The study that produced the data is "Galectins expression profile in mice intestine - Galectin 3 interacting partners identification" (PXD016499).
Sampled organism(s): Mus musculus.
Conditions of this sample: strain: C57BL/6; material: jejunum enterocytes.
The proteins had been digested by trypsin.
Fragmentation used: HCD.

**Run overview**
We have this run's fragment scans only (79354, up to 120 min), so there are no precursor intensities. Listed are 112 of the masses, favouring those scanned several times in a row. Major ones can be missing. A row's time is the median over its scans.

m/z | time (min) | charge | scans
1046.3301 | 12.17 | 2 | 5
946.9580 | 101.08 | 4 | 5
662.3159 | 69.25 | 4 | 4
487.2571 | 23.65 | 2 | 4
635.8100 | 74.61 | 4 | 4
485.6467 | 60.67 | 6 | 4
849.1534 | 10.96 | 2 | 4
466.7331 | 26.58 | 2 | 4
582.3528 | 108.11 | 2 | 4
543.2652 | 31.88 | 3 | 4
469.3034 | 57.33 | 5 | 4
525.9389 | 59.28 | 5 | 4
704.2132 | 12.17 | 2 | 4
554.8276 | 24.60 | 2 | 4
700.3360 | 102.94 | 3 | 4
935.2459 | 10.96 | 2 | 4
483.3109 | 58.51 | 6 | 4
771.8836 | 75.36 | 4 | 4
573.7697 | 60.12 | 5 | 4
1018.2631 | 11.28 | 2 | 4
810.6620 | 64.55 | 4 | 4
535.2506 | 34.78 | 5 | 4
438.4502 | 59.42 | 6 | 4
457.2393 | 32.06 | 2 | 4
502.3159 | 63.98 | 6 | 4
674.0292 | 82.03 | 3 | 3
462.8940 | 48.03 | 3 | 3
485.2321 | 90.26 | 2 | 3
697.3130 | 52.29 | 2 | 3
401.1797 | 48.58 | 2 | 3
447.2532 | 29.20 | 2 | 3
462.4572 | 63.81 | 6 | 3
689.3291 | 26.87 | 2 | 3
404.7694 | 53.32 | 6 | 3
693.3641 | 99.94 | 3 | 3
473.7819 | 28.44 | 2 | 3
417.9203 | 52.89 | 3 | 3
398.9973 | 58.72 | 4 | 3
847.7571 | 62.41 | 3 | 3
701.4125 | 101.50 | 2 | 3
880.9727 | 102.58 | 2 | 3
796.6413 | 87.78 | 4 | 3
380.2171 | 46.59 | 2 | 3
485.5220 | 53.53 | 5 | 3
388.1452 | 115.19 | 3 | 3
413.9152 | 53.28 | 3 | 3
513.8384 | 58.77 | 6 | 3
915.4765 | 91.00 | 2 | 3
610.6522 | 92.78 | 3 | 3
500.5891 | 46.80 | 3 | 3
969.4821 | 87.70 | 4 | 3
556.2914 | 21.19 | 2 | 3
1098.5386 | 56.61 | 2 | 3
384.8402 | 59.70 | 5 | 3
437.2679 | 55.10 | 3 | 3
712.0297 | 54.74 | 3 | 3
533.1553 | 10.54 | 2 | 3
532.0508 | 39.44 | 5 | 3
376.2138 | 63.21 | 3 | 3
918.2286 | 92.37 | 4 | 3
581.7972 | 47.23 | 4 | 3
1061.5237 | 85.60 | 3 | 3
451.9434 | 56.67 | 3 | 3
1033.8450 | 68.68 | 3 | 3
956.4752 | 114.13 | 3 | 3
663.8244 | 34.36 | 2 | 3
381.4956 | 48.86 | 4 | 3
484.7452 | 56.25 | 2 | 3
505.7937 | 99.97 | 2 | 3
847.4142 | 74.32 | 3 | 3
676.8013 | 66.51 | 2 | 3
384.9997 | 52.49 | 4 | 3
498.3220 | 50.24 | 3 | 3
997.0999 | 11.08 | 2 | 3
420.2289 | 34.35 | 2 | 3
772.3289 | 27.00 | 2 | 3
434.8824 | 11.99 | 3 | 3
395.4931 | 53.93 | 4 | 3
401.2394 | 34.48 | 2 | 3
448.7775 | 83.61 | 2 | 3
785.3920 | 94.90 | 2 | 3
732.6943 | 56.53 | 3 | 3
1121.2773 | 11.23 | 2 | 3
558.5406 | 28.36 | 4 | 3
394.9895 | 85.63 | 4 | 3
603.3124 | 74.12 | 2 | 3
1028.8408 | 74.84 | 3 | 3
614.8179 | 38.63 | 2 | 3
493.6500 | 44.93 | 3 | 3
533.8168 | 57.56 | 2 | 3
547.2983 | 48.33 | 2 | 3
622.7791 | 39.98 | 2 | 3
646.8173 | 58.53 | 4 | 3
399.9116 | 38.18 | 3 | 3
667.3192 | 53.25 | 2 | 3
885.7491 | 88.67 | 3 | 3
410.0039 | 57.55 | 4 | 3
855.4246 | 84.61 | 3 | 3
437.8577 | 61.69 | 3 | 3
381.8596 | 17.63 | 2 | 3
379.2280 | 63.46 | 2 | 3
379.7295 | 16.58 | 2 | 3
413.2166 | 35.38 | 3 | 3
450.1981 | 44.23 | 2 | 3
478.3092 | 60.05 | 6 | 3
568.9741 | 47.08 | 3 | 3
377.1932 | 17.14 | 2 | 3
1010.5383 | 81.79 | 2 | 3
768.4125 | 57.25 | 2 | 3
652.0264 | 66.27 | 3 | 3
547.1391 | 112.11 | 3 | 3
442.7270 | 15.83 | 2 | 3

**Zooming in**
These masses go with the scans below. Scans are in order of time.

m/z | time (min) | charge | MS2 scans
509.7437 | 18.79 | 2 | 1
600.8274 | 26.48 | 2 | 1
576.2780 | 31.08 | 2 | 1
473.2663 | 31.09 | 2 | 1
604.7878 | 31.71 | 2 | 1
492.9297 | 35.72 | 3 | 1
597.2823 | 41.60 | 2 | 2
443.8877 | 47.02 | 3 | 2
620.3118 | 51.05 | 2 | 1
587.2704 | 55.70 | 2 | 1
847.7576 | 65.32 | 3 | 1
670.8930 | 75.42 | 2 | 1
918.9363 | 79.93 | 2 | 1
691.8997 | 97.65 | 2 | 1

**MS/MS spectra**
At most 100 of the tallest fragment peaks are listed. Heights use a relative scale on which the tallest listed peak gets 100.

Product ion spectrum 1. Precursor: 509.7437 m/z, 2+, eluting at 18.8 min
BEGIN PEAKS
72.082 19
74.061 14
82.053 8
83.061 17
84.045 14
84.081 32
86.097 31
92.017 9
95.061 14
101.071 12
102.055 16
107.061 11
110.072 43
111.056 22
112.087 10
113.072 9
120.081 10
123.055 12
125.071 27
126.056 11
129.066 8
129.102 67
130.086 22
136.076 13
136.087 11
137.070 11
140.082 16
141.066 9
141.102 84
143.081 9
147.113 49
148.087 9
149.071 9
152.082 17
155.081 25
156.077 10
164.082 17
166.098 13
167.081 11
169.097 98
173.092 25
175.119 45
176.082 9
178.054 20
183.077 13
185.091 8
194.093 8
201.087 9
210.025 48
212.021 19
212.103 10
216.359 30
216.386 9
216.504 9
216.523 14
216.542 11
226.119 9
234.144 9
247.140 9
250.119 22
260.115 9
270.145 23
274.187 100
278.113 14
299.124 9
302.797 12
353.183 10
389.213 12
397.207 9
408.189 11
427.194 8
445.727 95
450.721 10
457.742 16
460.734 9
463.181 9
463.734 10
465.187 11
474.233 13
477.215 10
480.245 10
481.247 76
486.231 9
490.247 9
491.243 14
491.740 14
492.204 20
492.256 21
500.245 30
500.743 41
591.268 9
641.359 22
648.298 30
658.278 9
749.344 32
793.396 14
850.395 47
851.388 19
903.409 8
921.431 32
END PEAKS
Sequence: PATTGSDDVR
Confidence: 99%
Fragment matches:
immonium V: 72.082
immonium T: 74.061
immonium R-NH3: 112.087
a2: 141.102
b2: 169.097
y1: 175.119
b3: 270.145
y2: 274.187
b4-H2O: 353.183
y3: 389.213
y4-H2O: 486.231
precursor-H2O++: 500.743
y5: 591.268
y6: 648.298
y7: 749.344
y8: 850.395
y9-H2O: 903.409
y9: 921.431

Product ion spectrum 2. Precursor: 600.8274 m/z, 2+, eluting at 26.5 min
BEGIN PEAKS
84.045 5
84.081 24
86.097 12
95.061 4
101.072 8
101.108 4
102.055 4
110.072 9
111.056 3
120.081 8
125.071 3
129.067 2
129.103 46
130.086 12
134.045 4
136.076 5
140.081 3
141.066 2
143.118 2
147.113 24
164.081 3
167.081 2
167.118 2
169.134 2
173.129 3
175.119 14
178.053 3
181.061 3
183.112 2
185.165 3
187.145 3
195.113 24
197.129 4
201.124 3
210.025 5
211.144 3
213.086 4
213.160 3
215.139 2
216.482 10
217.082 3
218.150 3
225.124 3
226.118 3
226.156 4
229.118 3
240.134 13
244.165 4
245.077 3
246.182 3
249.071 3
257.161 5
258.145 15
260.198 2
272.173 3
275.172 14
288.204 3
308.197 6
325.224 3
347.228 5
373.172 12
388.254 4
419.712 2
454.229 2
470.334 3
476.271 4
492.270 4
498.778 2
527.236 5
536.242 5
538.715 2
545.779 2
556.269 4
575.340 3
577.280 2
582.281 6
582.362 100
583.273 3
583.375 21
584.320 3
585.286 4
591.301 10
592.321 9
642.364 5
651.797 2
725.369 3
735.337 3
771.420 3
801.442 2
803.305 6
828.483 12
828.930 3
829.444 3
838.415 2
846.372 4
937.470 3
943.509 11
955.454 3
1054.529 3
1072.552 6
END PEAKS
Sequence: KEN[Deamidated]GPVVETVK
Confidence: 99%
Fragment matches:
immonium E-H2O: 84.045
immonium K-NH3: 84.081
a1: 101.108
immonium E: 102.055
y1-H2O: 129.103
y1-NH3: 130.086
y1: 147.113
b2-H2O: 240.134
y2: 246.182
b2: 258.145
y3: 347.228
b3: 373.172
y4: 476.271
y5: 575.340
precursor-NH3++: 592.321
y8: 828.483
b9-H2O: 937.470
y9: 943.509
b10: 1054.529
y10: 1072.552

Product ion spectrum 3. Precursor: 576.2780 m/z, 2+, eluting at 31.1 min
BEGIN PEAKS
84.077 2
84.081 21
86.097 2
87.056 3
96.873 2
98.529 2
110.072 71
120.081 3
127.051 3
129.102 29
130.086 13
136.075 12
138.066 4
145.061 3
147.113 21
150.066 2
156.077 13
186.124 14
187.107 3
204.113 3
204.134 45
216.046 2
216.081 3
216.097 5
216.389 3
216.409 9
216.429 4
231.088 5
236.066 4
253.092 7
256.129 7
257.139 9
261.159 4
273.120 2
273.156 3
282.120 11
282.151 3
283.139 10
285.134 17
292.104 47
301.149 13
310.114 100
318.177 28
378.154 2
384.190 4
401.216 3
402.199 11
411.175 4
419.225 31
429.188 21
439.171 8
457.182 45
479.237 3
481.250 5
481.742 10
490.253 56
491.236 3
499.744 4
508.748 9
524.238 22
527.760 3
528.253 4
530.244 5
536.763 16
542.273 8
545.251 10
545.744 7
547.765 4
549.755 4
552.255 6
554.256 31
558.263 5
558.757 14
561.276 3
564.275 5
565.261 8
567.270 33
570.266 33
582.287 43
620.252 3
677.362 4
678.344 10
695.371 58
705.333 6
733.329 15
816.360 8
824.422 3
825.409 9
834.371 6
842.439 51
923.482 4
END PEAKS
Sequence: GDHFLYTNGK
Confidence: 99%
Fragment matches:
immonium K-NH3: 84.081
immonium L/I: 86.097
immonium N: 87.056
immonium H: 110.072
immonium F: 120.081
y1-H2O: 129.102
y1-NH3: 130.086
immonium Y: 136.075
a2: 145.061
y1: 147.113
y2-H2O: 186.124
y2-NH3: 187.107
y2: 204.134
internal TN: 216.097
internal DH: 253.092
internal HF-CO: 257.139
internal FL: 261.159
internal TNG: 273.120
a3: 282.120
internal HF: 285.134
b3-H2O: 292.104
y3-NH3: 301.149
b3: 310.114
y3: 318.177
y4-H2O: 401.216
y4-NH3: 402.199
y4: 419.225
a4: 429.188
b4-H2O: 439.171
b4: 457.182
y8-H2O++: 481.250
y8-NH3++: 481.742
y8++: 490.253
a5: 542.273
y9++: 547.765
b5-H2O: 552.255
y5-H2O: 564.275
y5-NH3: 565.261
precursor-H2O++: 567.270
b5: 570.266
y5: 582.287
y6-H2O: 677.362
y6-NH3: 678.344
y6: 695.371
a6: 705.333
b6: 733.329
b7-H2O: 816.360
y7-H2O: 824.422
y7-NH3: 825.409
b7: 834.371
y7: 842.439

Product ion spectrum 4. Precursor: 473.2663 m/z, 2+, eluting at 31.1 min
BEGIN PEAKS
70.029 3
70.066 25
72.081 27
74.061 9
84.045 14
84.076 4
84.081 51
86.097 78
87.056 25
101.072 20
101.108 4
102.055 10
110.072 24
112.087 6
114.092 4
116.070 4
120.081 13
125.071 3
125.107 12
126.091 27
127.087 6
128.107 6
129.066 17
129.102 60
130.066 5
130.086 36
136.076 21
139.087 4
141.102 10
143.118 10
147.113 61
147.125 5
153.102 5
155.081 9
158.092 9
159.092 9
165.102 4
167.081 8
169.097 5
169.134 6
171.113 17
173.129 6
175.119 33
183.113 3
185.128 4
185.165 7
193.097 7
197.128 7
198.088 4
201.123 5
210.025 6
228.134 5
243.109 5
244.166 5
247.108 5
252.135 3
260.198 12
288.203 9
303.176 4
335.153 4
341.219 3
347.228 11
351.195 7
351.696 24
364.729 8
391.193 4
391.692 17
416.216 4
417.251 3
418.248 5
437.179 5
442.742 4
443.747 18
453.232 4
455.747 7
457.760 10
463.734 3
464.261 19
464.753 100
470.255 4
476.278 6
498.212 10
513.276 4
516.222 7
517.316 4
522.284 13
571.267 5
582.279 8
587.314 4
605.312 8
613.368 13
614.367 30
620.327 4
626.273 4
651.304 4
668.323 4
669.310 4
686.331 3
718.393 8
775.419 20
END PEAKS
Sequence: [Acetyl]-KGIEESLK
Confidence: 90%
Fragment matches:
immonium E-H2O: 84.045
immonium K-NH3: 84.081
immonium L/I: 86.097
immonium K: 101.108
immonium E: 102.055
y1-H2O: 129.102
y1-NH3: 130.086
a1: 143.118
y1: 147.113
b1: 171.113
b2: 228.134
y2: 260.198
b6-NH3++: 335.153
b3: 341.219
y3: 347.228
y6-NH3++: 351.195
b4-NH3: 453.232
precursor-H2O++: 464.261
precursor-NH3++: 464.753
b4: 470.255
y4: 476.278
b5-NH3: 582.279
y5-H2O: 587.314
y5: 605.312
b6-H2O: 668.323
b6-NH3: 669.310
b6: 686.331
y6: 718.393
y7: 775.419

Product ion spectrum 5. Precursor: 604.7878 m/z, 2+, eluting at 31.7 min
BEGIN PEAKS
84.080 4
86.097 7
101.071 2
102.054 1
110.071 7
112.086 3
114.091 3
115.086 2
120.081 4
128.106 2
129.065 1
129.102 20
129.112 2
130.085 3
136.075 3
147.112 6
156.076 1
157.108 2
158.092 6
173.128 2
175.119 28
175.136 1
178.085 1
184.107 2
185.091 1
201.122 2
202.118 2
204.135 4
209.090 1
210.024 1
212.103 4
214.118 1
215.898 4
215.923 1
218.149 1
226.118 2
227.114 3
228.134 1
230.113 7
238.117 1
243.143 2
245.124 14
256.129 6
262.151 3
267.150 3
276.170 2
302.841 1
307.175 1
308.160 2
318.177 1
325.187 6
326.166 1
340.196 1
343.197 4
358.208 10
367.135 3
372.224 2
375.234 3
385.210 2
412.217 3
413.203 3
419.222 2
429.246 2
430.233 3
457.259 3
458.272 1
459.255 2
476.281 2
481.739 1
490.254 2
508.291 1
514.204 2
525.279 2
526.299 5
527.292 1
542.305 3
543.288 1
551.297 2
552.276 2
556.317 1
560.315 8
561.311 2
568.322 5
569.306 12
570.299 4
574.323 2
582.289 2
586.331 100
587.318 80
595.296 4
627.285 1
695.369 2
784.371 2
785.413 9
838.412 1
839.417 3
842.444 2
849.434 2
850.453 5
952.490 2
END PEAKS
Sequence: [Carbamidomethyl]-GDHFLYTNGK
Confidence: 20%
Alternatives: GD[Carbamidomethyl]HFLYTNGK (15%)
Fragment matches for the leading candidate:
immonium K-NH3: 84.080
immonium L/I: 86.097
immonium H: 110.071
immonium F: 120.081
y1-H2O: 129.102
y1-NH3: 130.085
immonium Y: 136.075
y1: 147.112
y2: 204.135
y3: 318.177
b3: 367.135
y7-NH3++: 413.203
y4: 419.222
y8-NH3++: 481.739
y8++: 490.254
b4: 514.204
y5: 582.289
b5: 627.285
y6: 695.369
y7: 842.444

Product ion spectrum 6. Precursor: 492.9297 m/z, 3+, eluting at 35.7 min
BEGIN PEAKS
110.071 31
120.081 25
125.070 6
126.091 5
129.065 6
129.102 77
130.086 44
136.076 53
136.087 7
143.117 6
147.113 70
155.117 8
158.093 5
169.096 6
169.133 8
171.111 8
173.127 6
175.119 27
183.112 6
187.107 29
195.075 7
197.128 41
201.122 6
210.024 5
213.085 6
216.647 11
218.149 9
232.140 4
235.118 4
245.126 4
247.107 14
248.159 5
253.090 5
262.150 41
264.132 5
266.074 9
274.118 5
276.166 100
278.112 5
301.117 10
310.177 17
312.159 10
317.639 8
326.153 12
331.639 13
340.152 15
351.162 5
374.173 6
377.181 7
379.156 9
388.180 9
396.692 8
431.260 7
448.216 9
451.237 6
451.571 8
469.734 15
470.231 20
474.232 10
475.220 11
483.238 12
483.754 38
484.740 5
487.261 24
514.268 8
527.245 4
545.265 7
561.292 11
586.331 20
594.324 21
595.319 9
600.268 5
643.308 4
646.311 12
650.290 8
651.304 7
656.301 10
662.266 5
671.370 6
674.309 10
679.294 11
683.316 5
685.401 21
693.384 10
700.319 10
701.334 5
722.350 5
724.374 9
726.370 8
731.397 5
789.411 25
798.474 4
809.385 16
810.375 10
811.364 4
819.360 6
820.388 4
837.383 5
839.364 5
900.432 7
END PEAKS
Sequence: no reliable match

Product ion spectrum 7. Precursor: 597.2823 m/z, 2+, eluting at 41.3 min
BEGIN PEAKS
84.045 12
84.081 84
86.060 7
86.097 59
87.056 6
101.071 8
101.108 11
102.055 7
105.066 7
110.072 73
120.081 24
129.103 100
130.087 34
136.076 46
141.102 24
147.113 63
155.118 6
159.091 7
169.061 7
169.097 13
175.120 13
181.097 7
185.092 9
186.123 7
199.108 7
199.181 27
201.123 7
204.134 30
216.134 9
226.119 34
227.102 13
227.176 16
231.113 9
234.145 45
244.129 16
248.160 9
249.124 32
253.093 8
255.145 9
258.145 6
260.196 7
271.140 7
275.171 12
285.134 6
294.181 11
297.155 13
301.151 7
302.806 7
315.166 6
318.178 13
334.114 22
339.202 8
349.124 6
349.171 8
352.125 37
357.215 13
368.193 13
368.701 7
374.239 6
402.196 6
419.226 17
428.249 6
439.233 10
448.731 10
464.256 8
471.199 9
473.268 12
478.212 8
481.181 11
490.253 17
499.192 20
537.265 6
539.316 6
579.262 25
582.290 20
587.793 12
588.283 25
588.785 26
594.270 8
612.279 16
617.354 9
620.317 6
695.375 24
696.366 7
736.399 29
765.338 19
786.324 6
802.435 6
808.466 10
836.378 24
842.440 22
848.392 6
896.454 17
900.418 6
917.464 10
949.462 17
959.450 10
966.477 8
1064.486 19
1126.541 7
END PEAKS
Relative to scan 3, this peptide measures about 42.01 Da heavier. The peaks in common include scan 3's y1, y2, y3, y4, y5, y6, y7 and y8++. Moved by the same mass: scan 3's b3 to 352.125, b4 to 499.192, b5 to 612.279.
Sequence: [Acetyl]-GDHFLYTNGK
Confidence: 85%
Fragment matches:
immonium K-NH3: 84.081
immonium L/I: 86.097
immonium N: 87.056
immonium K: 101.108
immonium H: 110.072
immonium F: 120.081
y1-H2O: 129.103
y1-NH3: 130.087
immonium Y: 136.076
y1: 147.113
y2-H2O: 186.123
y2: 204.134
y3-NH3: 301.151
y3: 318.178
b3-H2O: 334.114
b3: 352.125
y4-NH3: 402.196
y4: 419.226
a4: 471.199
b4-H2O: 481.181
y8++: 490.253
b4: 499.192
y5: 582.290
precursor-H2O++: 588.283
precursor-H2O++ iso1: 588.785
b5-H2O: 594.270
b5: 612.279
y6: 695.375
y7: 842.440

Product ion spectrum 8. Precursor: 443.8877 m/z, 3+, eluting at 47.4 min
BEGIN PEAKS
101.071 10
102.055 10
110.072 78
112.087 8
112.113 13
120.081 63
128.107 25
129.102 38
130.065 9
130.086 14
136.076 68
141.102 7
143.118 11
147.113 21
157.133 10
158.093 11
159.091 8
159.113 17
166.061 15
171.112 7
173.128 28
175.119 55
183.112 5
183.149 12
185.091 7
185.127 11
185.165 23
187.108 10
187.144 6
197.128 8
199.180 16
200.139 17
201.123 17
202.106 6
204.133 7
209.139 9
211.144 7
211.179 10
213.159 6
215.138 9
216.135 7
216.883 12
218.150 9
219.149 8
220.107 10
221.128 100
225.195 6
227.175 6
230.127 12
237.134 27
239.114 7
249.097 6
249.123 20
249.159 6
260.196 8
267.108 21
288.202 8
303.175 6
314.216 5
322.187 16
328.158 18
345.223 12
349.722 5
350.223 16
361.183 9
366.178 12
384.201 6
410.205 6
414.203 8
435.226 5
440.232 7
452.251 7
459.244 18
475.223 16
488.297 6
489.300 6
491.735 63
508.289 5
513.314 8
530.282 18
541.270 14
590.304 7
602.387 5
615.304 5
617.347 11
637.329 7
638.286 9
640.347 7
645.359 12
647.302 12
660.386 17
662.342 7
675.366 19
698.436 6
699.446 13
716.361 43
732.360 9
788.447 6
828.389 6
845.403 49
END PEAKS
Sequence: TFVHEWAHFR
Confidence: 99%
Fragment matches:
immonium E: 102.055
immonium H: 110.072
immonium R-NH3: 112.087
immonium F: 120.081
y1-NH3: 158.093
immonium W: 159.091
y1: 175.119
a2: 221.128
y3++: 230.127
b2: 249.123
y2: 322.187
y7+++: 328.158
y8+++: 361.183
internal VHE: 366.178
internal FVH: 384.201
y9+++: 410.205
y6-H2O++: 414.203
y3: 459.244
y7++: 491.735
y4: 530.282
y8++: 541.270
y5: 716.361
y6: 845.403

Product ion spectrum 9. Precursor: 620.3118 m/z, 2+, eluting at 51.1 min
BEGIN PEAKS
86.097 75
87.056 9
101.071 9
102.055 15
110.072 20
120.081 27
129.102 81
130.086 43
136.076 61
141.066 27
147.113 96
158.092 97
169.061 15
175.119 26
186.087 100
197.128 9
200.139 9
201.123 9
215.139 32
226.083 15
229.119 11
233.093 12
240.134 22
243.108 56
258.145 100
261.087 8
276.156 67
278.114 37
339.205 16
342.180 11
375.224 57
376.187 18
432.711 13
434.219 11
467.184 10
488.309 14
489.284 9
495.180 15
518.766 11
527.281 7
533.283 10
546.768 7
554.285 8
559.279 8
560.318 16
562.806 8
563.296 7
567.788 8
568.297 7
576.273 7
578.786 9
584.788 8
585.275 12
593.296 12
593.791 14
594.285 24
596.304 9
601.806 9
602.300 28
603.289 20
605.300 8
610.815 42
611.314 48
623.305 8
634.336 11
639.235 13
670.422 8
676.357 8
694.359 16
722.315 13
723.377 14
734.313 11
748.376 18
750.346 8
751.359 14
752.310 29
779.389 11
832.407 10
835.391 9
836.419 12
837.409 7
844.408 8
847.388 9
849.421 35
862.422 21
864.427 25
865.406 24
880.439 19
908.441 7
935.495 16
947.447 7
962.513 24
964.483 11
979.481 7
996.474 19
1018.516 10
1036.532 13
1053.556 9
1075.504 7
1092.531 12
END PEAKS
Sequence: YNLTNTVVC[Carbamidomethyl]R
Confidence: 99%
Fragment matches:
immonium L/I: 86.097
immonium N: 87.056
immonium Y: 136.076
y1-NH3: 158.092
y1: 175.119
b2-NH3: 261.087
b2: 278.114
y3: 434.219
y4: 533.283
precursor-H2O++: 611.314
y5: 634.336
y6: 748.376
y7-NH3: 832.407
y7: 849.421
y8: 962.513

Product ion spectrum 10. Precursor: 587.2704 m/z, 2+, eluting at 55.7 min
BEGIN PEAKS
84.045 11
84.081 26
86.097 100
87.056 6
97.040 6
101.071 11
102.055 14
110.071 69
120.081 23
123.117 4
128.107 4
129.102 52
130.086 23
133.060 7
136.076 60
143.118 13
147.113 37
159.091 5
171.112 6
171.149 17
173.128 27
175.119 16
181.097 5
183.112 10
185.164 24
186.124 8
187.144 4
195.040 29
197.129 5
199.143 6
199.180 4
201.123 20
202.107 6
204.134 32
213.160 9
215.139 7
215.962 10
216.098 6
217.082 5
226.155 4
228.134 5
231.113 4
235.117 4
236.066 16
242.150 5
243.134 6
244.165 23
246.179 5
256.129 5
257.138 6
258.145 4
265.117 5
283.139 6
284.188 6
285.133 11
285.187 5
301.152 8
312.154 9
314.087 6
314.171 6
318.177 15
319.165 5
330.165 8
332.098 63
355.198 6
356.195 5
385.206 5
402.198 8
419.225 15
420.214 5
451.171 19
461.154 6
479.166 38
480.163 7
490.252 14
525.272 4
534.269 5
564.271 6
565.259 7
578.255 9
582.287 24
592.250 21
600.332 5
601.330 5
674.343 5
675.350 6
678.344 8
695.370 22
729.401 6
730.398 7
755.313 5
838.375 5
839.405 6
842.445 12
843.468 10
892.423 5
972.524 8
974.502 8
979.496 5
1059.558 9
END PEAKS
Against scan 3, the neutral mass is about 21.98 Da heavier. Recurring here: scan 3's y1, y2, y3, y4, y5, y6, y7 and y8++. Shifted by that mass: scan 3's b3 to 332.098, b4 to 479.166, b5 to 592.250, b6 to 755.313.
Sequence: GDHFLYTNGK with a sodium ion in place of a proton (+21.982 Da); the site is not settled
Confidence: 90%
Fragment matches:
immonium K-NH3: 84.081
immonium L/I: 86.097
immonium N: 87.056
immonium H: 110.071
immonium F: 120.081
y1-H2O: 129.102
y1-NH3: 130.086
immonium Y: 136.076
y1: 147.113
y2-H2O: 186.124
b2: 195.040
y2: 204.134
internal TN: 216.098
internal HF-CO: 257.138
internal YT: 265.117
y5-NH3++: 283.139
internal HF: 285.133
y3-NH3: 301.152
b3-H2O: 314.087
y3: 318.177
b3: 332.098
y4-NH3: 402.198
y4: 419.225
a4: 451.171
b4-H2O: 461.154
b4: 479.166
y8++: 490.252
internal FLYT: 525.272
y5-H2O: 564.271
y5-NH3: 565.259
precursor-H2O++: 578.255
y5: 582.287
b5: 592.250
y6-NH3: 678.344
y6: 695.370
b6: 755.313
y7: 842.445
y8: 979.496

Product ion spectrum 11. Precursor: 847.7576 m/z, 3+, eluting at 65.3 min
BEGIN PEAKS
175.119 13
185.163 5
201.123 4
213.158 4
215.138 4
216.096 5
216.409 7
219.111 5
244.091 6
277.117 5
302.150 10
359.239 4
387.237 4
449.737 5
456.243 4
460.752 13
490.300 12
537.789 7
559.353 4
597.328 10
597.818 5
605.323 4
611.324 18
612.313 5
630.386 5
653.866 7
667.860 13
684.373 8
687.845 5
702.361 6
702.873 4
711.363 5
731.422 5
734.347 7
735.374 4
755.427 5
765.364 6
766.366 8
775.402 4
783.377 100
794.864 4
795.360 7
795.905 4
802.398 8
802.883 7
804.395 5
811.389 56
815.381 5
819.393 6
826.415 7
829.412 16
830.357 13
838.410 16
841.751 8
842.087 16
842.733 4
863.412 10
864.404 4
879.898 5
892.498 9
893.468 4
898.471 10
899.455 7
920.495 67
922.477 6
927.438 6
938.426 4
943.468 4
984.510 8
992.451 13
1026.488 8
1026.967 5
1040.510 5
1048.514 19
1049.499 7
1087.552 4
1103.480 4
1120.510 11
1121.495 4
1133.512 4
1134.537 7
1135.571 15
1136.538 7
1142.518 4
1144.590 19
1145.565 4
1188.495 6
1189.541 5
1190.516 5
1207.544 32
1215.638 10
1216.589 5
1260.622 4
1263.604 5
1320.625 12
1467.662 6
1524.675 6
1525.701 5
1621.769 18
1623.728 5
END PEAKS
Sequence: LRDEAVVHPGFLSQEEEDTLTR
Confidence: 99%
Fragment matches:
y1: 175.119
internal LS: 201.123
internal TL: 215.138
internal SQ: 216.096
internal PGF: 302.150
b8++: 460.752
y4: 490.300
b10++: 537.789
y5: 605.323
b11++: 611.324
b12++: 667.860
b6: 684.373
b13-NH3++: 702.873
y12++: 734.347
b14++: 775.402
y14-NH3++: 802.883
y14++: 811.389
precursor-H2O+++: 841.751
precursor-NH3+++: 842.087
y7: 863.412
a8: 892.498
b8: 920.495
y8: 992.451
b18++: 1026.488
y9-NH3: 1103.480
y9: 1120.510
y20++: 1136.538
y10-H2O: 1189.541
y10-NH3: 1190.516
y10: 1207.544
y11: 1320.625
y14: 1621.769

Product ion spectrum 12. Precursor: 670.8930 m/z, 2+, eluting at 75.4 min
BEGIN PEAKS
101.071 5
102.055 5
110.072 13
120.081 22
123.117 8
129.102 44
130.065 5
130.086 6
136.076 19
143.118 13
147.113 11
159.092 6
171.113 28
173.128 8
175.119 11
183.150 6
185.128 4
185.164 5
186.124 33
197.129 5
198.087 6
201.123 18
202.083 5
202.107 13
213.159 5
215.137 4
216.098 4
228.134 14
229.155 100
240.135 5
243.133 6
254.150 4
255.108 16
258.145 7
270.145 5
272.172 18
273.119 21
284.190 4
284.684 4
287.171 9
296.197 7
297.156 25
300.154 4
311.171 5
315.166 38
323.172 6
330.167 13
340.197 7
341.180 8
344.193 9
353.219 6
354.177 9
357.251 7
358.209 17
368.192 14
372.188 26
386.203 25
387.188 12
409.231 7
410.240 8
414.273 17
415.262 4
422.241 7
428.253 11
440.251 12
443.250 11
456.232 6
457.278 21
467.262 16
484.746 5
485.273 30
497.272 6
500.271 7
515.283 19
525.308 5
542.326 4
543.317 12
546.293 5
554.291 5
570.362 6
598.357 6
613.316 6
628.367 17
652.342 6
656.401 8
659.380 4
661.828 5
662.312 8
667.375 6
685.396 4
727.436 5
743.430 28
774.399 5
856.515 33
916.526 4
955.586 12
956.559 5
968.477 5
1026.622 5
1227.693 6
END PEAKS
Sequence: LGGSAVISLEGKPL
Confidence: 99%
Fragment matches:
immonium E: 102.055
a2: 143.118
b2: 171.113
internal GSA-H2O: 198.087
internal GGS: 202.083
internal GSA: 216.098
b3: 228.134
y2: 229.155
internal SAV-H2O: 240.135
internal SAV: 258.145
internal GGSA: 273.119
a4: 287.171
b4-H2O: 297.156
internal LEG: 300.154
b4: 315.166
internal SLE: 330.167
y3: 357.251
a5: 358.209
b5-H2O: 368.192
b5: 386.203
internal SLEG: 387.188
y4: 414.273
internal LEGK: 428.253
internal ISLE: 443.250
a6: 457.278
b6-H2O: 467.262
b6: 485.273
y5-H2O: 525.308
y5: 543.317
a7: 570.362
b7: 598.357
y6: 656.401
b8-H2O: 667.375
b8: 685.396
y7: 743.430
y8: 856.515
y9: 955.586
y10: 1026.622
y13: 1227.693

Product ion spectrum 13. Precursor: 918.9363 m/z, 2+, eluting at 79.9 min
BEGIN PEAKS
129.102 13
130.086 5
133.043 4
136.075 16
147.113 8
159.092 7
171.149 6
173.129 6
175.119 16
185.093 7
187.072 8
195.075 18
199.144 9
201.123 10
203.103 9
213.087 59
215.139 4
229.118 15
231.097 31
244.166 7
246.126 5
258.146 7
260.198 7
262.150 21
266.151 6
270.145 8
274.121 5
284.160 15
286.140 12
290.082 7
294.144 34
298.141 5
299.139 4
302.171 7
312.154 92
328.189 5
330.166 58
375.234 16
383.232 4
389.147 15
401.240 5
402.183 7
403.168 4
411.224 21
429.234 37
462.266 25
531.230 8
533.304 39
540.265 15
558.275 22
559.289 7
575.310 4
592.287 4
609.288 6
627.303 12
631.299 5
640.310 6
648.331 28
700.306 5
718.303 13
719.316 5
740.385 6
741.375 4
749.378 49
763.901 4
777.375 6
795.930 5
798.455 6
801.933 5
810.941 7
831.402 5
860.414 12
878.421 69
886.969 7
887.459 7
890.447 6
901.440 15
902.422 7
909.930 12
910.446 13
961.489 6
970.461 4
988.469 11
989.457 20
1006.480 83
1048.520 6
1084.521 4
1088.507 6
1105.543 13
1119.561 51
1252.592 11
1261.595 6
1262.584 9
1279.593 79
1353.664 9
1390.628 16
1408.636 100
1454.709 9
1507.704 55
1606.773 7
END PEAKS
Sequence: [Acetyl]-STVVEC[Carbamidomethyl]LQETDASLSR
Confidence: 85%
Fragment matches:
immonium C(cam): 133.043
internal VV-CO: 171.149
internal TV-CO: 173.129
y1: 175.119
internal DA: 187.072
internal VV: 199.144
internal TV: 201.123
a2: 203.103
b2-H2O: 213.087
internal VE: 229.118
b2: 231.097
internal C[Carbamidomethyl]L-CO: 246.126
y2: 262.150
internal C[Carbamidomethyl]L: 274.121
internal EC[Carbamidomethyl]: 290.082
a3: 302.171
b3-H2O: 312.154
internal VVE: 328.189
b3: 330.166
y3: 375.234
internal VEC[Carbamidomethyl]: 389.147
a4: 401.240
internal C[Carbamidomethyl]LQ: 402.183
b4-H2O: 411.224
b4: 429.234
y4: 462.266
y5: 533.304
b5-H2O: 540.265
b5: 558.275
y6-NH3: 631.299
y6: 648.331
b6: 718.303
y7: 749.378
y8-H2O: 860.414
y8: 878.421
precursor-H2O++: 909.930
y9-H2O: 988.469
y9-NH3: 989.457
y9: 1006.480
y10: 1119.561
y11: 1279.593
y12-H2O: 1390.628
y12: 1408.636
y13: 1507.704
y14: 1606.773

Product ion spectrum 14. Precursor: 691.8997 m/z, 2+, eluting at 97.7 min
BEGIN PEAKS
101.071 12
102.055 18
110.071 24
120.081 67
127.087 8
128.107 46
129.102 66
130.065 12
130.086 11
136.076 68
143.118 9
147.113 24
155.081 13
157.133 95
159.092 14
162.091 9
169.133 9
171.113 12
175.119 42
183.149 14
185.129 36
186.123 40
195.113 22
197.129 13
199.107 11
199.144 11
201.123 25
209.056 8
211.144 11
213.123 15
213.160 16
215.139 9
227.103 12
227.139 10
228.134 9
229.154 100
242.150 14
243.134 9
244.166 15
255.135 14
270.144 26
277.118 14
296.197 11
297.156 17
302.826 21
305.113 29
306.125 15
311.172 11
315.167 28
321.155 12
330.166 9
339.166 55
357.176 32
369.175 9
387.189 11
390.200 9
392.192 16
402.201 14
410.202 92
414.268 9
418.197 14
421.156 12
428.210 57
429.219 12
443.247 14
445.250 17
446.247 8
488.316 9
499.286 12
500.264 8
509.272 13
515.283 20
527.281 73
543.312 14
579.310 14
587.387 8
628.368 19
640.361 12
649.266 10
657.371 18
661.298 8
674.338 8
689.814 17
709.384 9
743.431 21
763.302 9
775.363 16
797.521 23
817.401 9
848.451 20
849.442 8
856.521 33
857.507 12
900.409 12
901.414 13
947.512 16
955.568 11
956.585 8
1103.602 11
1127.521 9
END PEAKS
Against scan 12, the neutral mass is about 42.01 Da heavier. The peaks in common include that scan's y2, y4, y5, y7, y8 and y9. Moved by the same mass: scan 12's b2 to 213.123, b3 to 270.144, b4 to 357.176, b5 to 428.210, b6 to 527.281.
Sequence: [Acetyl]-LGGSAVISLEGKPL
Confidence: 85%
Fragment matches:
immonium E: 102.055
a1: 128.107
a2: 185.129
b2-H2O: 195.113
y2-H2O: 211.144
b2: 213.123
y2: 229.154
a3: 242.150
b3: 270.144
internal EGK-H2O: 297.156
internal EGK: 315.167
internal SLE: 330.166
b4-H2O: 339.166
b4: 357.176
internal SLEG: 387.189
b5-H2O: 410.202
y4: 414.268
b5: 428.210
internal ISLE: 443.247
a6: 499.286
b6-H2O: 509.272
b6: 527.281
y5: 543.312
b7: 640.361
b8-H2O: 709.384
y7: 743.431
y8: 856.521
y9: 955.568

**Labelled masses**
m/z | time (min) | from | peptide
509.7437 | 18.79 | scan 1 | PATTGSDDVR
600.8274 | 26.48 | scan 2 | KEN[Deamidated]GPVVETVK
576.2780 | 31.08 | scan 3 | GDHFLYTNGK
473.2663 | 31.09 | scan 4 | [Acetyl]-KGIEESLK
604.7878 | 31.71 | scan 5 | [Carbamidomethyl]-GDHFLYTNGK (only a guess)
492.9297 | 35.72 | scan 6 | unassigned
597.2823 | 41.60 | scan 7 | [Acetyl]-GDHFLYTNGK
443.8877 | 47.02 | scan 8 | TFVHEWAHFR
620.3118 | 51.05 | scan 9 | YNLTNTVVC[Carbamidomethyl]R
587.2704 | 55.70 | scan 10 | GDHFLYTNGK, carrying a sodium ion in place of a proton (+21.982 Da) at an undetermined site
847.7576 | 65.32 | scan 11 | LRDEAVVHPGFLSQEEEDTLTR
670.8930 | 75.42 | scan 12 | LGGSAVISLEGKPL
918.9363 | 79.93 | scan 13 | [Acetyl]-STVVEC[Carbamidomethyl]LQETDASLSR
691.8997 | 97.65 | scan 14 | [Acetyl]-LGGSAVISLEGKPL